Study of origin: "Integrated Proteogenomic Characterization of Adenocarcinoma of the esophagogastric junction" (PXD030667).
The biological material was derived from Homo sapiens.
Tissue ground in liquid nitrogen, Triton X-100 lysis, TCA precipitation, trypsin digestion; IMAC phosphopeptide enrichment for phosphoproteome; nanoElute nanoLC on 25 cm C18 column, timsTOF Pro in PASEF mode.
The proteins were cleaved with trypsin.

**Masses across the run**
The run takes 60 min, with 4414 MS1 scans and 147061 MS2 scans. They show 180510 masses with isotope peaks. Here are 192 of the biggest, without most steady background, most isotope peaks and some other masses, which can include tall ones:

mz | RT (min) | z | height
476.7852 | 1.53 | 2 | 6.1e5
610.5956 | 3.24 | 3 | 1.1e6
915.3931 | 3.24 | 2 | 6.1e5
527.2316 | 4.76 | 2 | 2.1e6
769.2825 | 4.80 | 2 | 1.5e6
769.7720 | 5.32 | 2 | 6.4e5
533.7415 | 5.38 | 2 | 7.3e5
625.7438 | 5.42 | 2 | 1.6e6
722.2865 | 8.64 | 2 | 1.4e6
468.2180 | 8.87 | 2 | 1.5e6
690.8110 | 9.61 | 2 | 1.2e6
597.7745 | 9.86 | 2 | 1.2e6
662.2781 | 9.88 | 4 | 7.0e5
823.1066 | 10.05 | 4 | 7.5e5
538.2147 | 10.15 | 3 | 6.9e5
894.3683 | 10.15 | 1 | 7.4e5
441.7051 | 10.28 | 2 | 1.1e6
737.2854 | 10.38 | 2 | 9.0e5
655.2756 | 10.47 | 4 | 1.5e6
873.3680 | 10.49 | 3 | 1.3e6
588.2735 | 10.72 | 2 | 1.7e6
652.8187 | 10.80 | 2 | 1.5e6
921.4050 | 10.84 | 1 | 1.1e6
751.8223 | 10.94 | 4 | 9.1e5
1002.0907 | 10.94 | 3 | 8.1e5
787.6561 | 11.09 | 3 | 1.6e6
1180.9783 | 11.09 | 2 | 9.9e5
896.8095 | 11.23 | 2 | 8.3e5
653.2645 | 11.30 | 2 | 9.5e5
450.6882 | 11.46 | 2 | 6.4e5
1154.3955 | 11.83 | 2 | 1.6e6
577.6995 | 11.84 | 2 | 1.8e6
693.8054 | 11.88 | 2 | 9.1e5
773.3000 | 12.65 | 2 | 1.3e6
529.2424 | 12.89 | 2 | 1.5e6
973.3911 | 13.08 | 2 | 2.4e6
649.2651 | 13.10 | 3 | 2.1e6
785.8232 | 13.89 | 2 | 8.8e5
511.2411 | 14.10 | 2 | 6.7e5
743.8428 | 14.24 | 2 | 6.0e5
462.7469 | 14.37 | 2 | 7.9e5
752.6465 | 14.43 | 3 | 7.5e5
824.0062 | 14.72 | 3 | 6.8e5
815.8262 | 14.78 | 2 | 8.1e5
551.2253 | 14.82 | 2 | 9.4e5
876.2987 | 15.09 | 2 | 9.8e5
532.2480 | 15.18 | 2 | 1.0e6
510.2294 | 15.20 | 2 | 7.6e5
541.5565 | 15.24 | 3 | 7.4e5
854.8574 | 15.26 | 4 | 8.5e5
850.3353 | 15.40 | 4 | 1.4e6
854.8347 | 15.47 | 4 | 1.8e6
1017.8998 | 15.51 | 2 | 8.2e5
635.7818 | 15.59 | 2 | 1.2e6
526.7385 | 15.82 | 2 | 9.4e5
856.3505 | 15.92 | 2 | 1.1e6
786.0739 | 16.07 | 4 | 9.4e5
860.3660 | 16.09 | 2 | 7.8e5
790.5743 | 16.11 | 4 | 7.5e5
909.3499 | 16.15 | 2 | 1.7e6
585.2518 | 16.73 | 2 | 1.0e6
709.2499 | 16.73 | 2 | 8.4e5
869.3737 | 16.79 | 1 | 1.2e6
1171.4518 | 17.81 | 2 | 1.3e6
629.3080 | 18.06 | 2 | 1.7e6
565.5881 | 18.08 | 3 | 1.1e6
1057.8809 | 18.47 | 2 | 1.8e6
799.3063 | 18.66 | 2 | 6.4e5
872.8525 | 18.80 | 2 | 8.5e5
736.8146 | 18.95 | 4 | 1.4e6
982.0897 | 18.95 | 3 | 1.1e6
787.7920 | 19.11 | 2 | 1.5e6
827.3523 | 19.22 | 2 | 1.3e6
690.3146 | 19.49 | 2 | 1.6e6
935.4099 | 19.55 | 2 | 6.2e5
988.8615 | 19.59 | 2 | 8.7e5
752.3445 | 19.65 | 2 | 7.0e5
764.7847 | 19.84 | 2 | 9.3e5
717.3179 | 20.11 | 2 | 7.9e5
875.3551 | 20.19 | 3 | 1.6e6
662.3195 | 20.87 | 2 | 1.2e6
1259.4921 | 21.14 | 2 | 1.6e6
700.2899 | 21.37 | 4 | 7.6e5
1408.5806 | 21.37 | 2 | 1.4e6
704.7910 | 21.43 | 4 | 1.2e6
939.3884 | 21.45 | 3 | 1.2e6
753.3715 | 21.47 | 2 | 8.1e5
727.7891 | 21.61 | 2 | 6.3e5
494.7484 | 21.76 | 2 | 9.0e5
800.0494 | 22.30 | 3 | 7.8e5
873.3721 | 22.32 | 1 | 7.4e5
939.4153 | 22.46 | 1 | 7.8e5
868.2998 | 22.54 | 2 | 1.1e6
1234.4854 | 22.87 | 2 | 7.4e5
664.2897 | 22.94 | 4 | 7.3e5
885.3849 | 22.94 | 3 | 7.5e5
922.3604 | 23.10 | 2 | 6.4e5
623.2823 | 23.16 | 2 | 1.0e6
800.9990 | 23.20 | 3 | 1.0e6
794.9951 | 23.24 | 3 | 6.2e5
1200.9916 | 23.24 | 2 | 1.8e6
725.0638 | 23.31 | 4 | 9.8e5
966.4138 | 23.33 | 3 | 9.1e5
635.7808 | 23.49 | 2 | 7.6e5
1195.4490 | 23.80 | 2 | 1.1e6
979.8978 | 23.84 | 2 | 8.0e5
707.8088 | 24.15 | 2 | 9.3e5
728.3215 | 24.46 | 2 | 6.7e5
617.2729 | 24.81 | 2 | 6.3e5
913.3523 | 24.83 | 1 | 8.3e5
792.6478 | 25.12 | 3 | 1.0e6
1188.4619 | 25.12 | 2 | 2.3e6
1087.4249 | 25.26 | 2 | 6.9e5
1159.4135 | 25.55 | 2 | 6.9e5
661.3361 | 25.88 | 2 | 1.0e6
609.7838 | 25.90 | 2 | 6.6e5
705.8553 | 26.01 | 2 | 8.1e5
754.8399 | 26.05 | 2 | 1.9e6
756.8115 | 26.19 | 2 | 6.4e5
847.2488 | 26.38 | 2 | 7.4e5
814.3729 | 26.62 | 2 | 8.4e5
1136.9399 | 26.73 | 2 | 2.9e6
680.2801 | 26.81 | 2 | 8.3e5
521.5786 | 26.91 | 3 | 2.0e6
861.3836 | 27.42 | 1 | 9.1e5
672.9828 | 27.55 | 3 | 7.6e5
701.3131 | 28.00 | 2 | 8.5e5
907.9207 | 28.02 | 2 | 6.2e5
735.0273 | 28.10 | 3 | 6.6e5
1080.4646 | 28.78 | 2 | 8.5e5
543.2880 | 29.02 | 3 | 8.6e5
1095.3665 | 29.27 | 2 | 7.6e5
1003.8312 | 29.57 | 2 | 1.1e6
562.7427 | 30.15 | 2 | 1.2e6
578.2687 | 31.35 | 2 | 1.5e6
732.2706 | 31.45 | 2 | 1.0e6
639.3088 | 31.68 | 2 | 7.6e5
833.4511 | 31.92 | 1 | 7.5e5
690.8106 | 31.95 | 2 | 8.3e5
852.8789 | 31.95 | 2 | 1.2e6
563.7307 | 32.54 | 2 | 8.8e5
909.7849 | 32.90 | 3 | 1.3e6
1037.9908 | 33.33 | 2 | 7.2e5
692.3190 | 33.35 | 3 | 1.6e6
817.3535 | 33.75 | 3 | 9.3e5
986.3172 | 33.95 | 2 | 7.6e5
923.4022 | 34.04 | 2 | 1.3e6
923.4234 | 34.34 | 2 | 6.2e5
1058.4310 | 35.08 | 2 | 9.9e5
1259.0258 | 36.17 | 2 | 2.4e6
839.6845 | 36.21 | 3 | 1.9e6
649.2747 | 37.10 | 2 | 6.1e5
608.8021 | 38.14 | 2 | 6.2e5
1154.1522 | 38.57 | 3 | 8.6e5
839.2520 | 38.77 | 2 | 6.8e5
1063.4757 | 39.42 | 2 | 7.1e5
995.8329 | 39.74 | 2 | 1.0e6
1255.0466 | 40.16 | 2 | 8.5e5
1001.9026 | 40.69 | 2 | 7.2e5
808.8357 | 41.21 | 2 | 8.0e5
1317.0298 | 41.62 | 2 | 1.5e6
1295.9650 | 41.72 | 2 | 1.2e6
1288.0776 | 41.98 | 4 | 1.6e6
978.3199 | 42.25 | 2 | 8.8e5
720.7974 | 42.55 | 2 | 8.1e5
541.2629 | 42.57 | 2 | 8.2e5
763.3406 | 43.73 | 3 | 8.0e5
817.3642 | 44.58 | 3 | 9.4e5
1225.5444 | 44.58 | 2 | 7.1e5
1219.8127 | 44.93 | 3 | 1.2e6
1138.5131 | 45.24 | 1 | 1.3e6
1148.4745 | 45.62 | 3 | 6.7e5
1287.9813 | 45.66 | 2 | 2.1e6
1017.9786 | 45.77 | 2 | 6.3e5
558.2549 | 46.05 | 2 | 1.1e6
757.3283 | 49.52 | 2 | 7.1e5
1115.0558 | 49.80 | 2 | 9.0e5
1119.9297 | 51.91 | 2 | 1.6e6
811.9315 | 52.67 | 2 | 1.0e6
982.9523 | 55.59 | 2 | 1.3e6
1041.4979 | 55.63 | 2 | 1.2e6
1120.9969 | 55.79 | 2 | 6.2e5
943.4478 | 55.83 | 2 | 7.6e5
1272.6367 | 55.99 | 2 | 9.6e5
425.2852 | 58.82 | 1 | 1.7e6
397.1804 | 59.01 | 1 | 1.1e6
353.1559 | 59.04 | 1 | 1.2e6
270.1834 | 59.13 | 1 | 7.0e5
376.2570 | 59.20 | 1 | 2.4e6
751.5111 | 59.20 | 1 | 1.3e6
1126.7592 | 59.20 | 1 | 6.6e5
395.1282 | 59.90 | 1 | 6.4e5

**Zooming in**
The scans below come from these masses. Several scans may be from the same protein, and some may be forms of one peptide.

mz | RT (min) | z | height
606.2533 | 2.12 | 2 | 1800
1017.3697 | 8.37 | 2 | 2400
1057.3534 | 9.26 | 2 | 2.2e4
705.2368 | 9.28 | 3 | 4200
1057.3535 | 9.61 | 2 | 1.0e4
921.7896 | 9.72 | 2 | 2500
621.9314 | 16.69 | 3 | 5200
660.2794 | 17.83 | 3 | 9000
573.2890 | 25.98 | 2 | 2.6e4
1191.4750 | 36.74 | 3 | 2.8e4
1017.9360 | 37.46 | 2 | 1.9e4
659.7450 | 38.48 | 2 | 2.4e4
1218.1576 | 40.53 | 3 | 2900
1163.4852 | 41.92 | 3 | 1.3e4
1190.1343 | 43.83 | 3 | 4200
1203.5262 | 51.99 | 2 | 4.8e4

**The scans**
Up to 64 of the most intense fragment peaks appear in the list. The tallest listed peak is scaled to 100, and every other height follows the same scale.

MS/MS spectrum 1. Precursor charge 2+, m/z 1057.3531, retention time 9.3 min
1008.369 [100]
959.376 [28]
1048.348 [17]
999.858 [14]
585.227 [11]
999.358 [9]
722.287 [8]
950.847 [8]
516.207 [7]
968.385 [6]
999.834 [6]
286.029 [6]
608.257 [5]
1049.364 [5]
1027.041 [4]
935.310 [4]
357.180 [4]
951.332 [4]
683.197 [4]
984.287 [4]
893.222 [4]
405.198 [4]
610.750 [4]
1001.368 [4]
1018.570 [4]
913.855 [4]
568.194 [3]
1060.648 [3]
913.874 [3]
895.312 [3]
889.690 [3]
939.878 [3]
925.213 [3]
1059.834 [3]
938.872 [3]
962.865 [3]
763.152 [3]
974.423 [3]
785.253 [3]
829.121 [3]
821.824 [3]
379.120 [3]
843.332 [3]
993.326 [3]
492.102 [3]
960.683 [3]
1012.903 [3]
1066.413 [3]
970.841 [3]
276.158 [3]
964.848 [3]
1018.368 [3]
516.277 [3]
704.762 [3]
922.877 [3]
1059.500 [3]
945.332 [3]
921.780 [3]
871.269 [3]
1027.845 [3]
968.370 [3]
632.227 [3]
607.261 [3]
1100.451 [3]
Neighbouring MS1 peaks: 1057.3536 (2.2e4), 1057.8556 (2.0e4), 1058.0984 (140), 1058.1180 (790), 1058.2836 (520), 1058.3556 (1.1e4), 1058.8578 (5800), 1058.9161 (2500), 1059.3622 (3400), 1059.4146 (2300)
Candidate sequences:
  DREDS(+79.97)PERC(+57.02)S(+79.97)DSDEEK (high)
Protein: Clathrin interactor 1 (CLINT1, Q14677)
Fragment ions:
mz,ion
276.158,y2 +EK
405.198,y3 +E
607.261,y5 +SD
722.287,y6 +D
921.780,y14²⁺
999.834,y15²⁺ +R
516.207,b4
683.197,b5 +S(+79.97)
984.287,b15²⁺
871.269,y7-H2O
951.332,y8-H3PO4
950.847,y15-H3PO4²⁺
585.227,b5-H3PO4
935.310,b15-H3PO4²⁺
1008.369,precursor-H3PO4²⁺
1048.348,precursor-H2O²⁺

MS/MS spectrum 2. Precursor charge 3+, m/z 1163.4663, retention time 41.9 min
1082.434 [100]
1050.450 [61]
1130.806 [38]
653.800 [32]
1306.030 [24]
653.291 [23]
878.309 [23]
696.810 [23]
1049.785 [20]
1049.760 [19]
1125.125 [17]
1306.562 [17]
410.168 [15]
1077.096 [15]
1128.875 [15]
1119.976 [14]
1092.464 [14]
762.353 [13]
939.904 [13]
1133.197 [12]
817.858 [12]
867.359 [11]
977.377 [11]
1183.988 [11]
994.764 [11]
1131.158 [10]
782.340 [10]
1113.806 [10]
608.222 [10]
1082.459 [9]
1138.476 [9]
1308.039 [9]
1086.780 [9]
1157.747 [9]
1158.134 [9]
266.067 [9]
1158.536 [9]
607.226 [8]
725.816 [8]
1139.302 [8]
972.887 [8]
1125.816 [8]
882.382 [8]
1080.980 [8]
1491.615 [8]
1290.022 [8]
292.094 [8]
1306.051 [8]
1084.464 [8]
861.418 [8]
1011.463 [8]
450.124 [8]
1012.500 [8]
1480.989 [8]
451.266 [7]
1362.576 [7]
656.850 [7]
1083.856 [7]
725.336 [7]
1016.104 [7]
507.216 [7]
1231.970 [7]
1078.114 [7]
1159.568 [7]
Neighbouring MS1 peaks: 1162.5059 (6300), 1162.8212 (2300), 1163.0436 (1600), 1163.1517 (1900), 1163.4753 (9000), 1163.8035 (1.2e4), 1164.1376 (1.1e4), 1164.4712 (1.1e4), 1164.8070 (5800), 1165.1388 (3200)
Candidate sequences:
  DQPS(+79.97)PC(+57.02)LSSAEDSGVDEGQGSPSEMVHSSEFR (high)
Protein: Pleckstrin homology domain-containing family M member 2 (PLEKHM2, Q8IWE5)
Fragment ions:
mz,ion
762.353,y6
861.418,y7 +V
653.291,y11²⁺
696.810,y12²⁺ +S
725.336,y13²⁺ +G
817.858,y15²⁺ +GQ
882.382,y16²⁺ +E
939.904,y17²⁺ +D
1306.051,y25²⁺
1362.576,y26²⁺ +L
1082.434,y30³⁺
1125.125,y31³⁺ +Q
878.309,b7
410.168,b4-H3PO4
507.216,b5-H3PO4
867.359,b8-H3PO4
1130.806,precursor-H3PO4³⁺
1306.562,y25²⁺ isotope

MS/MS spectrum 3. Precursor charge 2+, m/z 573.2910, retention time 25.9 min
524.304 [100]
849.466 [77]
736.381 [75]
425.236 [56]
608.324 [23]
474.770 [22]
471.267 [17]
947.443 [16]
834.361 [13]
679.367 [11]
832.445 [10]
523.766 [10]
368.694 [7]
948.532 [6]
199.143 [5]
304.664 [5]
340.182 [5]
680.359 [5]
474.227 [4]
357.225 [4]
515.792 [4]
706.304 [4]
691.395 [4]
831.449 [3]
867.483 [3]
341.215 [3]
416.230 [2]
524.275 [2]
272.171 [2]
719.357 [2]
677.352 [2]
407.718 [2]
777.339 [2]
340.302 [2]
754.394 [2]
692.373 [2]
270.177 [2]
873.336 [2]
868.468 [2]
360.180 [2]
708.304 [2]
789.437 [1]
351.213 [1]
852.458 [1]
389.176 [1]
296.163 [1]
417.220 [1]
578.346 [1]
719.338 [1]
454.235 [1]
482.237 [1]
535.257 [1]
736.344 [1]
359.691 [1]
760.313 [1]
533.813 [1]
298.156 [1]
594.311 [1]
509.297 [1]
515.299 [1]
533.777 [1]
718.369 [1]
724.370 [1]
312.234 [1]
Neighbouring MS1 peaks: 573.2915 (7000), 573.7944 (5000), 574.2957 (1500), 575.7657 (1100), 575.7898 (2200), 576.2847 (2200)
Candidate sequences:
  VVLGAHNLS(+79.97)R (very high)
Protein: Neutrophil elastase (ELANE, P08246)
Fragment ions:
mz,ion
706.304,y5
777.339,y6 +A
389.176,y6²⁺
834.361,y7 +G
947.443,y8 +L
474.227,y8²⁺
523.766,y9²⁺ +V
199.143,b2 +VV
312.234,b3 +L
691.395,b7
357.225,y3-H3PO4
471.267,y4-H3PO4
608.324,y5-H3PO4
304.664,y5-H3PO4²⁺
679.367,y6-H3PO4
760.313,y6-NH3
340.182,y6-H3PO4²⁺
736.381,y7-H3PO4
368.694,y7-H3PO4²⁺
849.466,y8-H3PO4
425.236,y8-H3PO4²⁺
948.532,y9-H3PO4
474.770,y9-H3PO4²⁺
524.304,precursor-H3PO4²⁺

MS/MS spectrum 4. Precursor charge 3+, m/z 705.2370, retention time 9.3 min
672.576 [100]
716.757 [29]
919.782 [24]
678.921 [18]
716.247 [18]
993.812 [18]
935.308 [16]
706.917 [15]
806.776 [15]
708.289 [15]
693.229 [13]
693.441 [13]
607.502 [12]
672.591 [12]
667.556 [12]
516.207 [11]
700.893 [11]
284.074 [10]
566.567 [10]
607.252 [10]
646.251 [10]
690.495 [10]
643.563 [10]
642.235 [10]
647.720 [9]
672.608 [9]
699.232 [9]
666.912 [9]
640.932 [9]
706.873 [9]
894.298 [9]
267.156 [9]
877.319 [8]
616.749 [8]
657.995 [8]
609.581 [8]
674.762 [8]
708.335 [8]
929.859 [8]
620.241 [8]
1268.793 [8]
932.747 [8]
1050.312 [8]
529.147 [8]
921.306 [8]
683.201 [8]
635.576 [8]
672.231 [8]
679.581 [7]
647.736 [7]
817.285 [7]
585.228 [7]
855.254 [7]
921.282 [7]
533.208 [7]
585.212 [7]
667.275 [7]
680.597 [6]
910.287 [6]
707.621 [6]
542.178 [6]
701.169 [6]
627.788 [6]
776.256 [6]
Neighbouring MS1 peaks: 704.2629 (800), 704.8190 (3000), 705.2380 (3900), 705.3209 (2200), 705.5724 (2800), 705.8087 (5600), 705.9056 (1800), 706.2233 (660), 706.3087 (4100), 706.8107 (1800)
The same neutral mass as scan 1, at another charge and at about the same time. The peaks in common include scan 1's b4, b5 and y5.
Candidate sequences:
  DREDS(+79.97)PERC(+57.02)S(+79.97)DSDEEK (high)
  DREDS(+79.97)PERC(+57.02)SDS(+79.97)DEEK (very low)
The site of the modification is ambiguous.
Protein: Clathrin interactor 1 (CLINT1, Q14677)
Fragment ions (first sequence):
mz,ion
607.252,y5
716.247,y11²⁺
516.207,b4
683.201,b5 +S(+79.97)
533.208,b8²⁺ +PER
855.254,b13²⁺
919.782,b14²⁺ +E
667.275,y11-H3PO4²⁺
585.228,b5-H3PO4
647.736,b10-H3PO4²⁺
935.308,b15-H3PO4²⁺
672.576,precursor-H3PO4³⁺
699.232,precursor-H2O³⁺

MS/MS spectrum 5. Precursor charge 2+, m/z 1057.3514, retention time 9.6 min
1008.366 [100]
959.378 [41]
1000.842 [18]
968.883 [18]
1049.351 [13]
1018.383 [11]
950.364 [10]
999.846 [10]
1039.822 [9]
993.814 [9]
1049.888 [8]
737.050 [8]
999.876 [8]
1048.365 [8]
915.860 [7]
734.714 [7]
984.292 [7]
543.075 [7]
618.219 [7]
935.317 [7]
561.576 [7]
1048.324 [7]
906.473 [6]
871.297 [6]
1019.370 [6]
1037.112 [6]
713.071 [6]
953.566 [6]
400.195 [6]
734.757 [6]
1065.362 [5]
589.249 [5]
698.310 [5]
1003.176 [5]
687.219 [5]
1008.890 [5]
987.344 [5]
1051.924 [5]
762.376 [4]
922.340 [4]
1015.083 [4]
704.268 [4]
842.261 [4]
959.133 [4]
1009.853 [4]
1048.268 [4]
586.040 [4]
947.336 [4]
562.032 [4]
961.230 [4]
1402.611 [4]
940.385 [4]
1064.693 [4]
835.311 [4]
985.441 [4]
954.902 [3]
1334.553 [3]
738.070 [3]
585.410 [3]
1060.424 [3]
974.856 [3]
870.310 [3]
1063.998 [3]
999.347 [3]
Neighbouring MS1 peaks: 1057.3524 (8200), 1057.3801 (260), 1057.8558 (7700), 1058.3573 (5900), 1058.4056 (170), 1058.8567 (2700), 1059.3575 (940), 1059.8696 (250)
Candidate sequences:
  DREDS(+79.97)PERC(+57.02)SDS(+79.97)DEEK (low)
  DREDSPERC(+57.02)S(+79.97)DS(+79.97)DEEK (very low)
The site of the modification is ambiguous.
Protein: Clathrin interactor 1 (CLINT1, Q14677)
Fragment ions (first sequence):
mz,ion
687.219,y5
999.846,y15²⁺
984.292,b15²⁺
589.249,y5-H3PO4
704.268,y6-H3PO4
935.317,b15-H3PO4²⁺
1008.366,precursor-H3PO4²⁺
1048.365,precursor-H2O²⁺

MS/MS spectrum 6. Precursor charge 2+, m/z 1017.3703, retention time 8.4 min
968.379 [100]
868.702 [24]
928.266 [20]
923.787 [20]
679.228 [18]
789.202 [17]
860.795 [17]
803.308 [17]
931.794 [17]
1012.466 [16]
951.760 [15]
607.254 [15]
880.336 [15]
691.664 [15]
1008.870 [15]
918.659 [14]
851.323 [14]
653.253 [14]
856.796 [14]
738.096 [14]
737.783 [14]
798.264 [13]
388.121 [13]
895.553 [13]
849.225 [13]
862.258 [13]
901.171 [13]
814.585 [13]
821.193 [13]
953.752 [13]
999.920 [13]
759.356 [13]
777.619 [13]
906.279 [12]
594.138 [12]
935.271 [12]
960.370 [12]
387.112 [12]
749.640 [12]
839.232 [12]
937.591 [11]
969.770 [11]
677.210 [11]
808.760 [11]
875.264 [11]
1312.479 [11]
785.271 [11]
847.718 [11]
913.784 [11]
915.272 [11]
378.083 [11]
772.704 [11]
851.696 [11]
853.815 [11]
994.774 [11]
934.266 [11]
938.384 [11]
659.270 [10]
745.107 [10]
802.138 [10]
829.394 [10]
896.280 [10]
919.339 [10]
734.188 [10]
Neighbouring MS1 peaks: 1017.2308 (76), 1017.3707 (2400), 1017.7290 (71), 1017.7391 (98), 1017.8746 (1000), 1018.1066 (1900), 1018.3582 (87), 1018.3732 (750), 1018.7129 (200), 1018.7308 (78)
Candidate sequences:
  DREDS(+79.97)PERC(+57.02)SDSDEEK (very low)
  DREDSPERC(+57.02)S(+79.97)DSDEEK (very low)
The site of the modification is ambiguous.
Protein: Clathrin interactor 1 (CLINT1, Q14677), if the peptide is right
Fragment ions (first sequence):
mz,ion
607.254,y5
1312.479,b10
808.760,y13-NH3²⁺
968.379,precursor-H3PO4²⁺
1008.870,precursor-NH3²⁺

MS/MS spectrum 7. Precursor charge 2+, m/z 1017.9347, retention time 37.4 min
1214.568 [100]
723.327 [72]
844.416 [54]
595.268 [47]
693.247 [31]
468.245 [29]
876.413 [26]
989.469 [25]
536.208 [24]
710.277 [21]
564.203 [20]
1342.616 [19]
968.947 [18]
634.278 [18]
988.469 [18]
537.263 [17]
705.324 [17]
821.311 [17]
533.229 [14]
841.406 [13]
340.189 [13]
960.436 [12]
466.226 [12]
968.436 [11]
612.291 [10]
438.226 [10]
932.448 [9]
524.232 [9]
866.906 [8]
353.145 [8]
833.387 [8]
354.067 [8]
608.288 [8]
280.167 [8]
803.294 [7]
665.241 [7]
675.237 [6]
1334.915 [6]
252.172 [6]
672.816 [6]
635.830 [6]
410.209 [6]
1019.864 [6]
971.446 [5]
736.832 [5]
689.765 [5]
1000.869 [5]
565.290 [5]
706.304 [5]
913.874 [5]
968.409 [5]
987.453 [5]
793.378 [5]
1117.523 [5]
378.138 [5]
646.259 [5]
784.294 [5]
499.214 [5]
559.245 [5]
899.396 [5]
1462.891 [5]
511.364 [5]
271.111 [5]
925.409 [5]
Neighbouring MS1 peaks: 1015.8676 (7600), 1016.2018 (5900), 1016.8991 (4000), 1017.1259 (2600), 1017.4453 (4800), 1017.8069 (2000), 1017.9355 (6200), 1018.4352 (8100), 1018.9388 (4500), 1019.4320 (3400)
Candidate sequences:
  ADS(+79.97)PLEQPEGSPLTQDDR (very high)
Protein: Macrophage colony-stimulating factor 1 (CSF1, P09603)
Fragment ions:
mz,ion
533.229,y4
634.278,y5 +T
844.416,y7 +PL
988.469,y9 +GS
1117.523,y10 +E
1214.568,y11 +P
1342.616,y12 +Q
841.406,y15²⁺ +PLE
354.067,b3 +ADS(+79.97)
564.203,b5 +PL
693.247,b6 +E
821.311,b7 +Q
971.446,y9-NH3
353.145,b4-H3PO4
466.226,b5-H3PO4
595.268,b6-H3PO4
675.237,b6-H2O
723.327,b7-H3PO4
803.294,b7-H2O
536.208,a5
968.947,precursor-H3PO4²⁺
340.189,internal PLE
468.245,internal PLEQ

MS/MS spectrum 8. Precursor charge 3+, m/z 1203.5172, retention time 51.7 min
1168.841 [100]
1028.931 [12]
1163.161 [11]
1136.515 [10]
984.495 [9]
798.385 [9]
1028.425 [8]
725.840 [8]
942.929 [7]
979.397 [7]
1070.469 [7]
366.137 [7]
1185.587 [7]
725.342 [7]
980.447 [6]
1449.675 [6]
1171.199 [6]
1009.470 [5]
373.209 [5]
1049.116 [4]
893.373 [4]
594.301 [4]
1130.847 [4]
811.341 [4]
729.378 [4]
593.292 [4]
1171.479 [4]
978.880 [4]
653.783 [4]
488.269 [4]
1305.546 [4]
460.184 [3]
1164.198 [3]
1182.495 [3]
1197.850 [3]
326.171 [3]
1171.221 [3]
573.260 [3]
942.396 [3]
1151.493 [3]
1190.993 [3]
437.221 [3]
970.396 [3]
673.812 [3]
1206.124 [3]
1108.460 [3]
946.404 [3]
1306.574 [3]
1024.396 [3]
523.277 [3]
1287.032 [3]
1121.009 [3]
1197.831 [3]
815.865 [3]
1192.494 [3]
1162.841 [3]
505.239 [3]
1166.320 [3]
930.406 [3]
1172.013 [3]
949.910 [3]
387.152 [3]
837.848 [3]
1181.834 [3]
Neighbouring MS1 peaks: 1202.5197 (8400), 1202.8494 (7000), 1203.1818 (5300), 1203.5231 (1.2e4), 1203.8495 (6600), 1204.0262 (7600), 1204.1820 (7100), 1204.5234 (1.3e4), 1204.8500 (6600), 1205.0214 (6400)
Candidate sequences: not identified

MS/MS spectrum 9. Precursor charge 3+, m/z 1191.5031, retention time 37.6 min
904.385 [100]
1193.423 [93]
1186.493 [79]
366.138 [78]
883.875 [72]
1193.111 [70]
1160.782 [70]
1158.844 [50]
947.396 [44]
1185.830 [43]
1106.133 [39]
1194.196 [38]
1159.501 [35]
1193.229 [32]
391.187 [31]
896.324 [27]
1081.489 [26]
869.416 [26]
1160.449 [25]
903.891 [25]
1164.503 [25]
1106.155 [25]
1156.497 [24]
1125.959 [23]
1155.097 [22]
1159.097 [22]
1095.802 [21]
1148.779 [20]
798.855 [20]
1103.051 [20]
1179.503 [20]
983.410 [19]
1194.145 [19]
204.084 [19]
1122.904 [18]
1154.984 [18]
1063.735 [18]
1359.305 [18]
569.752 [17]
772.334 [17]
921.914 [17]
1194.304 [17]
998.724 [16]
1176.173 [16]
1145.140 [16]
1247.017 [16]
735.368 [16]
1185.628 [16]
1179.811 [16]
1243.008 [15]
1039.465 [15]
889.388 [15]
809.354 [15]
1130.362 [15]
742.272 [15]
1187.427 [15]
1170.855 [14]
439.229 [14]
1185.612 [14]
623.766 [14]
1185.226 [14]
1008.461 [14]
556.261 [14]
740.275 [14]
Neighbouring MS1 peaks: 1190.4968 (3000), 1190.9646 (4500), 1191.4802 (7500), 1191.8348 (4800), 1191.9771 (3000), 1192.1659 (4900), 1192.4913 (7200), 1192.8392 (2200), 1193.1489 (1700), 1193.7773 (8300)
Candidate sequences:
  NGSPSLGRDS(+79.97)PDTMLASPQEEGEGPSSTTESSER (very low)
  NGS(+79.97)PSLGRDSPDTMLASPQEEGEGPSSTTESSER (very low)
  NGSPS(+79.97)LGRDSPDTMLASPQEEGEGPSSTTESSER (very low)
The site of the modification is ambiguous.
Protein: Pleckstrin homology domain-containing family M member 2 (PLEKHM2, Q8IWE5), if the peptide is right
Fragment ions (first sequence):
mz,ion
391.187,y3 +SER
809.354,y7
983.410,y9 +SS
903.891,y17²⁺
947.396,y18²⁺ +S
1039.465,y20²⁺ +LA
883.875,b17²⁺
1247.017,b24²⁺
1158.844,precursor-H3PO4³⁺
1185.830,precursor-NH3³⁺

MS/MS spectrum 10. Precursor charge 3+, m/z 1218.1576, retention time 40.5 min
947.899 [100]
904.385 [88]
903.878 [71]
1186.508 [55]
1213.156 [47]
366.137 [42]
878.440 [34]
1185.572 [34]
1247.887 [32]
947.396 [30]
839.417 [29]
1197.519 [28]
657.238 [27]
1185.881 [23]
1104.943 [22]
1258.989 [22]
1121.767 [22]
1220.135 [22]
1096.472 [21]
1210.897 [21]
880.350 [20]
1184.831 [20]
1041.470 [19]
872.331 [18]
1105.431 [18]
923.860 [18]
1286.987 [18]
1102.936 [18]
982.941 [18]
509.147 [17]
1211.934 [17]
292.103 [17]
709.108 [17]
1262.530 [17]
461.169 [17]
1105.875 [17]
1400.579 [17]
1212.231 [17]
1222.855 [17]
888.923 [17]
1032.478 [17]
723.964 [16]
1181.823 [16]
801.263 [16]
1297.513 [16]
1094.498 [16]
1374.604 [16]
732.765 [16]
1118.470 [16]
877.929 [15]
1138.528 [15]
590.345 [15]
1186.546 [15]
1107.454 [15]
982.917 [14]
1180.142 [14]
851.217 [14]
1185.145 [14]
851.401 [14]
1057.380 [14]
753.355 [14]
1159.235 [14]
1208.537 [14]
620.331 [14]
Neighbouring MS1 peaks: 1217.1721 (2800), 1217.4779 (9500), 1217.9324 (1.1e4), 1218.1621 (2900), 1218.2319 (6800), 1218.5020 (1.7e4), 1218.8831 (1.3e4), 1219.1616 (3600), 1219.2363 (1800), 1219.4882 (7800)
Candidate sequences:
  NGS(+79.97)PSLGRDS(+79.97)PDTMLASPQEEGEGPSSTTESSER (very low)
  NGSPS(+79.97)LGRDS(+79.97)PDTMLASPQEEGEGPSSTTESSER (very low)
  NGS(+79.97)PS(+79.97)LGRDSPDTMLASPQEEGEGPSSTTESSER (very low)
The site of the modification is ambiguous.
Protein: Pleckstrin homology domain-containing family M member 2 (PLEKHM2, Q8IWE5), if the peptide is right
Fragment ions (first sequence):
mz,ion
903.878,y17²⁺
947.396,y18²⁺ +S
982.917,y19²⁺ +A
1180.142,y33³⁺
880.350,b16²⁺
923.860,b17²⁺ +S
1286.987,b24²⁺
1096.472,y21-NH3²⁺
904.385,y17²⁺ isotope

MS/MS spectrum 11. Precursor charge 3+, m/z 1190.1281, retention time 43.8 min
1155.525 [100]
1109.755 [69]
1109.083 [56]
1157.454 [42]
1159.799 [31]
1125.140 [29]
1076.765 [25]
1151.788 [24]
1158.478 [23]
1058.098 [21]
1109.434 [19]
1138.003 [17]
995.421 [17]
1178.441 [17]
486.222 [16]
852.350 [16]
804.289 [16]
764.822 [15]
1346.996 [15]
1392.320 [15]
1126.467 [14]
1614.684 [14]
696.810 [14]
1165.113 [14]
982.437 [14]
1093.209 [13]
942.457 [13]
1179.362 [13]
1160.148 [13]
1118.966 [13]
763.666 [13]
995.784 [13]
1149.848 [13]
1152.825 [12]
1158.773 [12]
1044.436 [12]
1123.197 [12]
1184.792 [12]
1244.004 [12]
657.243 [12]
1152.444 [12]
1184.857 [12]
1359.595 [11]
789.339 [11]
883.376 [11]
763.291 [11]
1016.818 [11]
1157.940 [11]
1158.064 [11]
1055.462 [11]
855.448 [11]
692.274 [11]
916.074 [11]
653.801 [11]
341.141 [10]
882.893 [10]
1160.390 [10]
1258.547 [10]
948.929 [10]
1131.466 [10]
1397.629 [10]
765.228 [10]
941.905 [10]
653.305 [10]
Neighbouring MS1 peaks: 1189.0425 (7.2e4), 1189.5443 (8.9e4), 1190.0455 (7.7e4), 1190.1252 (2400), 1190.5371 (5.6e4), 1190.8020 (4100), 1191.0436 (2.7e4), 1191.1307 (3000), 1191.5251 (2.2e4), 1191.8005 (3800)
Candidate sequences:
  DQPS(+79.97)PC(+57.02)LSS(+79.97)AEDSGVDEGQGSPSEMVHSSEFR (very low)
  DQPS(+79.97)PC(+57.02)LS(+79.97)SAEDSGVDEGQGSPSEMVHSSEFR (very low)
The site of the modification is ambiguous.
Protein: Pleckstrin homology domain-containing family M member 2 (PLEKHM2, Q8IWE5), if the peptide is right
Fragment ions (first sequence):
mz,ion
653.305,y11²⁺
696.810,y12²⁺ +S
789.339,y14²⁺ +QG
1118.966,y21²⁺
1109.083,y30³⁺
341.141,b3 +DQP
765.228,b6 +S(+79.97)PC(+57.02)
1157.454,precursor-H3PO4³⁺
653.801,y11²⁺ isotope

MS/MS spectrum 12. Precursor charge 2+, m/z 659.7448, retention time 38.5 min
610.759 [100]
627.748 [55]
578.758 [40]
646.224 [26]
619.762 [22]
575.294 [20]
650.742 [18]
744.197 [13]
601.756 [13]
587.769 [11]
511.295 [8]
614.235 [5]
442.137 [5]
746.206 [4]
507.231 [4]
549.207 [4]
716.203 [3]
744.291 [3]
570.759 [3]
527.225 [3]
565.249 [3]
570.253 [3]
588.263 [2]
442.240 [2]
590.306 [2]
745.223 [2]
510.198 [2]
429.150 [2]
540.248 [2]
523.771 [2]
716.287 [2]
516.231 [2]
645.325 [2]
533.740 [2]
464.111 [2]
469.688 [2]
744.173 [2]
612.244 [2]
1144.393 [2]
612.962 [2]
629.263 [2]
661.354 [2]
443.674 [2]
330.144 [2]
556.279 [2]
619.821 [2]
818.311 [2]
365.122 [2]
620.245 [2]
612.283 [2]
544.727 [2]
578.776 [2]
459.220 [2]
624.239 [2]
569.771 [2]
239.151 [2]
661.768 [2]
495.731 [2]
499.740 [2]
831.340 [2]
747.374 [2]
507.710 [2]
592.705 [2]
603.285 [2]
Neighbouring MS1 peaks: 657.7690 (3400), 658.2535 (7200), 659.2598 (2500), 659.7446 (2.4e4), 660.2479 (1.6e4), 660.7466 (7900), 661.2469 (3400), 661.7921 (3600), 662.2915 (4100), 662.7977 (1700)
Candidate sequences: no reliable match

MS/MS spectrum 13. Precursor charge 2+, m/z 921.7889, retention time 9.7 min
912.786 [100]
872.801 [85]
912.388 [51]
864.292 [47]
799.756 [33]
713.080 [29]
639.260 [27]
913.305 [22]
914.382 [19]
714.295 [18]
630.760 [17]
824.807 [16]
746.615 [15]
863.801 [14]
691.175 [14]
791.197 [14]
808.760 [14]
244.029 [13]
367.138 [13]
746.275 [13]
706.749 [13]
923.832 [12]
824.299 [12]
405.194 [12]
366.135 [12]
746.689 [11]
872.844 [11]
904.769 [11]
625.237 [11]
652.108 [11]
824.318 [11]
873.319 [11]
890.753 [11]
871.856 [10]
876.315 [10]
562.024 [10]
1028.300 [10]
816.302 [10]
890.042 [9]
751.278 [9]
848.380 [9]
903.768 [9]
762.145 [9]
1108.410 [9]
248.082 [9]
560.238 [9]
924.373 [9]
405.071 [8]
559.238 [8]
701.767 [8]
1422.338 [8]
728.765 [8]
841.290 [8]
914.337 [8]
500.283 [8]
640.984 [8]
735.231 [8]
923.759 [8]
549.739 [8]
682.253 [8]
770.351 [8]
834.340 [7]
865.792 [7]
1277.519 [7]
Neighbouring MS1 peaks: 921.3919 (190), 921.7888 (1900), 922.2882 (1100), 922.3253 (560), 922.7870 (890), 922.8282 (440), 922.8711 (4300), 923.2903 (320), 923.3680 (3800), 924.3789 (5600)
Candidate sequences:
  EDSPERC(+57.02)S(+79.97)DS(+79.97)DEEK (low)
  EDS(+79.97)PERC(+57.02)SDS(+79.97)DEEK (very low)
  EDS(+79.97)PERC(+57.02)S(+79.97)DSDEEK (very low)
The site of the modification is ambiguous.
Protein: Clathrin interactor 1 (CLINT1, Q14677)
Fragment ions (first sequence):
mz,ion
405.194,y3 +EEK
799.756,y12²⁺
714.295,b6
735.231,b12-H3PO4²⁺
872.801,precursor-H3PO4²⁺
912.786,precursor-H2O²⁺

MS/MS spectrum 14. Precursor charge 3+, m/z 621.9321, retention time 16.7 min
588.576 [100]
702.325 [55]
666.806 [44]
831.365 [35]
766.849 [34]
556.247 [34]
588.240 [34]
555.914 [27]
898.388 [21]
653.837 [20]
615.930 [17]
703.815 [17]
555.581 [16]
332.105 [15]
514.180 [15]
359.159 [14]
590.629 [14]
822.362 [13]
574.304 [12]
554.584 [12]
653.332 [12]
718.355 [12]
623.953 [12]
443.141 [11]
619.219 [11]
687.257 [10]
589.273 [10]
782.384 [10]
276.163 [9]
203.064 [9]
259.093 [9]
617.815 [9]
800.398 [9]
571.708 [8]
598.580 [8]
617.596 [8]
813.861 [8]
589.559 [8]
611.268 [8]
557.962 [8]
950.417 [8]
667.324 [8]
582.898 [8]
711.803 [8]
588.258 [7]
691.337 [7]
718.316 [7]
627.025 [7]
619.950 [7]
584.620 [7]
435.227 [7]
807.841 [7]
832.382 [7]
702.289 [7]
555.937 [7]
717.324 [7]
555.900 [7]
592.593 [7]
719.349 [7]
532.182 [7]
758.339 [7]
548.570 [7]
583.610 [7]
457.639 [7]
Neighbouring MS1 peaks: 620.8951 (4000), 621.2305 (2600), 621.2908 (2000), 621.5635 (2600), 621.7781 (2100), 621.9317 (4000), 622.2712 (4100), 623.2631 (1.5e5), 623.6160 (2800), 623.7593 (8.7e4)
Candidate sequences:
  SDEEASPLHPAC(+57.02)S(+79.97)QKK (high)
Protein: Pleckstrin homology domain-containing family M member 2 (PLEKHM2, Q8IWE5)
Fragment ions:
mz,ion
898.388,y7
666.806,y11²⁺
702.325,y12²⁺ +A
766.849,y13²⁺ +E
831.365,y14²⁺ +E
554.584,y14³⁺
203.064,b2 +SD
332.105,b3 +E
532.182,b5 +EA
619.219,b6 +S
800.398,y7-H3PO4
574.304,y10-H3PO4²⁺
617.815,y11-H3PO4²⁺
653.332,y12-H3PO4²⁺
758.339,y13-NH3²⁺
782.384,y14-H3PO4²⁺
822.362,y14-H2O²⁺
443.141,b4-H2O
514.180,b5-H2O
589.273,precursor-H3PO4³⁺
615.930,precursor-H2O³⁺

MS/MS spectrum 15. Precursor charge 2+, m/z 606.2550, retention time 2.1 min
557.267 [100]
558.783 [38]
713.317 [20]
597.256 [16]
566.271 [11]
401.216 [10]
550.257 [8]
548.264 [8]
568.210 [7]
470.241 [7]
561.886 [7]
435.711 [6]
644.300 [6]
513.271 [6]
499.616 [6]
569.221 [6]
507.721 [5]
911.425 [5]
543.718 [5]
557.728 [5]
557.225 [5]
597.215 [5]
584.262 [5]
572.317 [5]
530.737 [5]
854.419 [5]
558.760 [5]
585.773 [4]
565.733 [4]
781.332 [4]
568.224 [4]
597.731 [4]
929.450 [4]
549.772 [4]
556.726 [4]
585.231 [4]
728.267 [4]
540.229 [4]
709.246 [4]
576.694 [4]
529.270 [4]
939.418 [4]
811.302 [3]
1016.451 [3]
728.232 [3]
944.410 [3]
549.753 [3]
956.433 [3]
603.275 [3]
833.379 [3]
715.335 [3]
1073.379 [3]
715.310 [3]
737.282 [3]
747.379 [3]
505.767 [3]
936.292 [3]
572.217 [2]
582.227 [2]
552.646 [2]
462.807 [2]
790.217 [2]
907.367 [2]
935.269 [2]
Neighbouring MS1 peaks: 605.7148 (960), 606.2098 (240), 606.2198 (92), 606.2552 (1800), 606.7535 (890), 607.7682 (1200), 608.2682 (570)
Candidate sequences:
  KDREDS(+79.97)PER (very high)
Protein: Clathrin interactor 1 (CLINT1, Q14677)
Fragment ions:
mz,ion
401.216,y3 +PER
568.210,y4 +S(+79.97)
529.270,b4
644.300,b5 +D
811.302,b6 +S(+79.97)
470.241,y4-H3PO4
435.711,y7-H3PO4²⁺
713.317,b6-H3PO4
939.418,b8-H3PO4
557.267,precursor-H3PO4²⁺
597.256,precursor-H2O²⁺
597.731,precursor-NH3²⁺

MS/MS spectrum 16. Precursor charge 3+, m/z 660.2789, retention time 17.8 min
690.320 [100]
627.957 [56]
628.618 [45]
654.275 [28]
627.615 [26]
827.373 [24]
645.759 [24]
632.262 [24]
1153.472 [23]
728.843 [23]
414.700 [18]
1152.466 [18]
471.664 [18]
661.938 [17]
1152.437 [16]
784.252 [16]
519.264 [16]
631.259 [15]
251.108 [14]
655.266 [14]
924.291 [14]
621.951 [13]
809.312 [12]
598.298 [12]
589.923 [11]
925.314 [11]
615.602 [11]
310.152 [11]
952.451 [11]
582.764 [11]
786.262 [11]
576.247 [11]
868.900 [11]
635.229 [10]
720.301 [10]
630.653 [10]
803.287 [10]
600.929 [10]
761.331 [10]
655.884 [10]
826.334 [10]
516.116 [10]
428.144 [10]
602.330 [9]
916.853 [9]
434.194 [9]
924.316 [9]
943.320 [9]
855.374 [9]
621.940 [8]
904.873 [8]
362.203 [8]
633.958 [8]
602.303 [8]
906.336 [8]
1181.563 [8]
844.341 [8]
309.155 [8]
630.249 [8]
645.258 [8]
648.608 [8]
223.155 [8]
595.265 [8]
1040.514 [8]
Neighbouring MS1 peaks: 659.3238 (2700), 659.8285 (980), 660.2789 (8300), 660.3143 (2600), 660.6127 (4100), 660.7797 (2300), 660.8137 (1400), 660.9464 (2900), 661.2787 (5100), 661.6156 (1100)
Candidate sequences:
  S(+79.97)RSDEEASPLHPAC(+57.02)SQK (low)
  SRS(+79.97)DEEASPLHPAC(+57.02)SQK (low)
The site of the modification is ambiguous.
Protein: Pleckstrin homology domain-containing family M member 2 (PLEKHM2, Q8IWE5)
Fragment ions (first sequence):
mz,ion
362.203,y3 +SQK
690.320,y6 +PAC(+57.02)
827.373,y7 +H
519.264,y9²⁺ +PL
598.298,y11²⁺ +AS
784.252,b6
428.144,b7²⁺ +A
471.664,b8²⁺ +S
1152.466,b10 +PL
645.258,b11²⁺ +H
809.312,b14²⁺ +PAC(+57.02)
916.853,b16²⁺ +SQ
576.247,y5-NH3
844.341,b8-H3PO4
924.316,b8-H2O
720.301,b13-H2O²⁺
627.615,precursor-H3PO4³⁺
654.275,precursor-H2O³⁺
1153.472,b10 isotope

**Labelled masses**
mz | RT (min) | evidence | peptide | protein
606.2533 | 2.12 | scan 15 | KDREDS(+79.97)PER | CLINT1
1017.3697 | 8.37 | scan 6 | DREDS(+79.97)PERC(+57.02)SDSDEEK (only a guess) | CLINT1, if the peptide is right
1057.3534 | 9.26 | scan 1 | DREDS(+79.97)PERC(+57.02)S(+79.97)DSDEEK | CLINT1
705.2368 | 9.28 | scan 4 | DREDS(+79.97)PERC(+57.02)S(+79.97)DSDEEK (site uncertain) | CLINT1
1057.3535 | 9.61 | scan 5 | DREDS(+79.97)PERC(+57.02)SDS(+79.97)DEEK (site uncertain) | CLINT1
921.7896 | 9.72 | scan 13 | EDSPERC(+57.02)S(+79.97)DS(+79.97)DEEK (site uncertain) | CLINT1
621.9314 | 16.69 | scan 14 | SDEEASPLHPAC(+57.02)S(+79.97)QKK | PLEKHM2
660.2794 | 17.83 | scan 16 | S(+79.97)RSDEEASPLHPAC(+57.02)SQK (site uncertain) | PLEKHM2
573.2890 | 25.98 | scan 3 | VVLGAHNLS(+79.97)R | ELANE
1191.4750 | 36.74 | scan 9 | NGSPSLGRDS(+79.97)PDTMLASPQEEGEGPSSTTESSER (only a guess) | PLEKHM2, if the peptide is right
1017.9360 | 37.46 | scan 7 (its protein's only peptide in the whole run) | ADS(+79.97)PLEQPEGSPLTQDDR | CSF1 (rests on one peptide)
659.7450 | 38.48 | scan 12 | not assigned | -
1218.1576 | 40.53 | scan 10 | NGS(+79.97)PSLGRDS(+79.97)PDTMLASPQEEGEGPSSTTESSER (only a guess) | PLEKHM2, if the peptide is right
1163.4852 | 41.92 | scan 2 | DQPS(+79.97)PC(+57.02)LSSAEDSGVDEGQGSPSEMVHSSEFR | PLEKHM2
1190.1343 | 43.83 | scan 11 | DQPS(+79.97)PC(+57.02)LSS(+79.97)AEDSGVDEGQGSPSEMVHSSEFR (only a guess) | PLEKHM2, if the peptide is right
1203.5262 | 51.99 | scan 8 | not assigned | -

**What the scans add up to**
- Scans 1, 4, 5, 13 and 15: 3 peptides of Clathrin interactor 1 (CLINT1, Q14677). These scans cover residues 222-238 of its 625 residues. Scan 6 may belong here too.
- Scans 2, 14 and 16: 3 peptides of Pleckstrin homology domain-containing family M member 2 (PLEKHM2, Q8IWE5). These scans cover residues 327-344 and 556-587 of its 1019 residues. Scans 9, 10 and 11 may belong here too.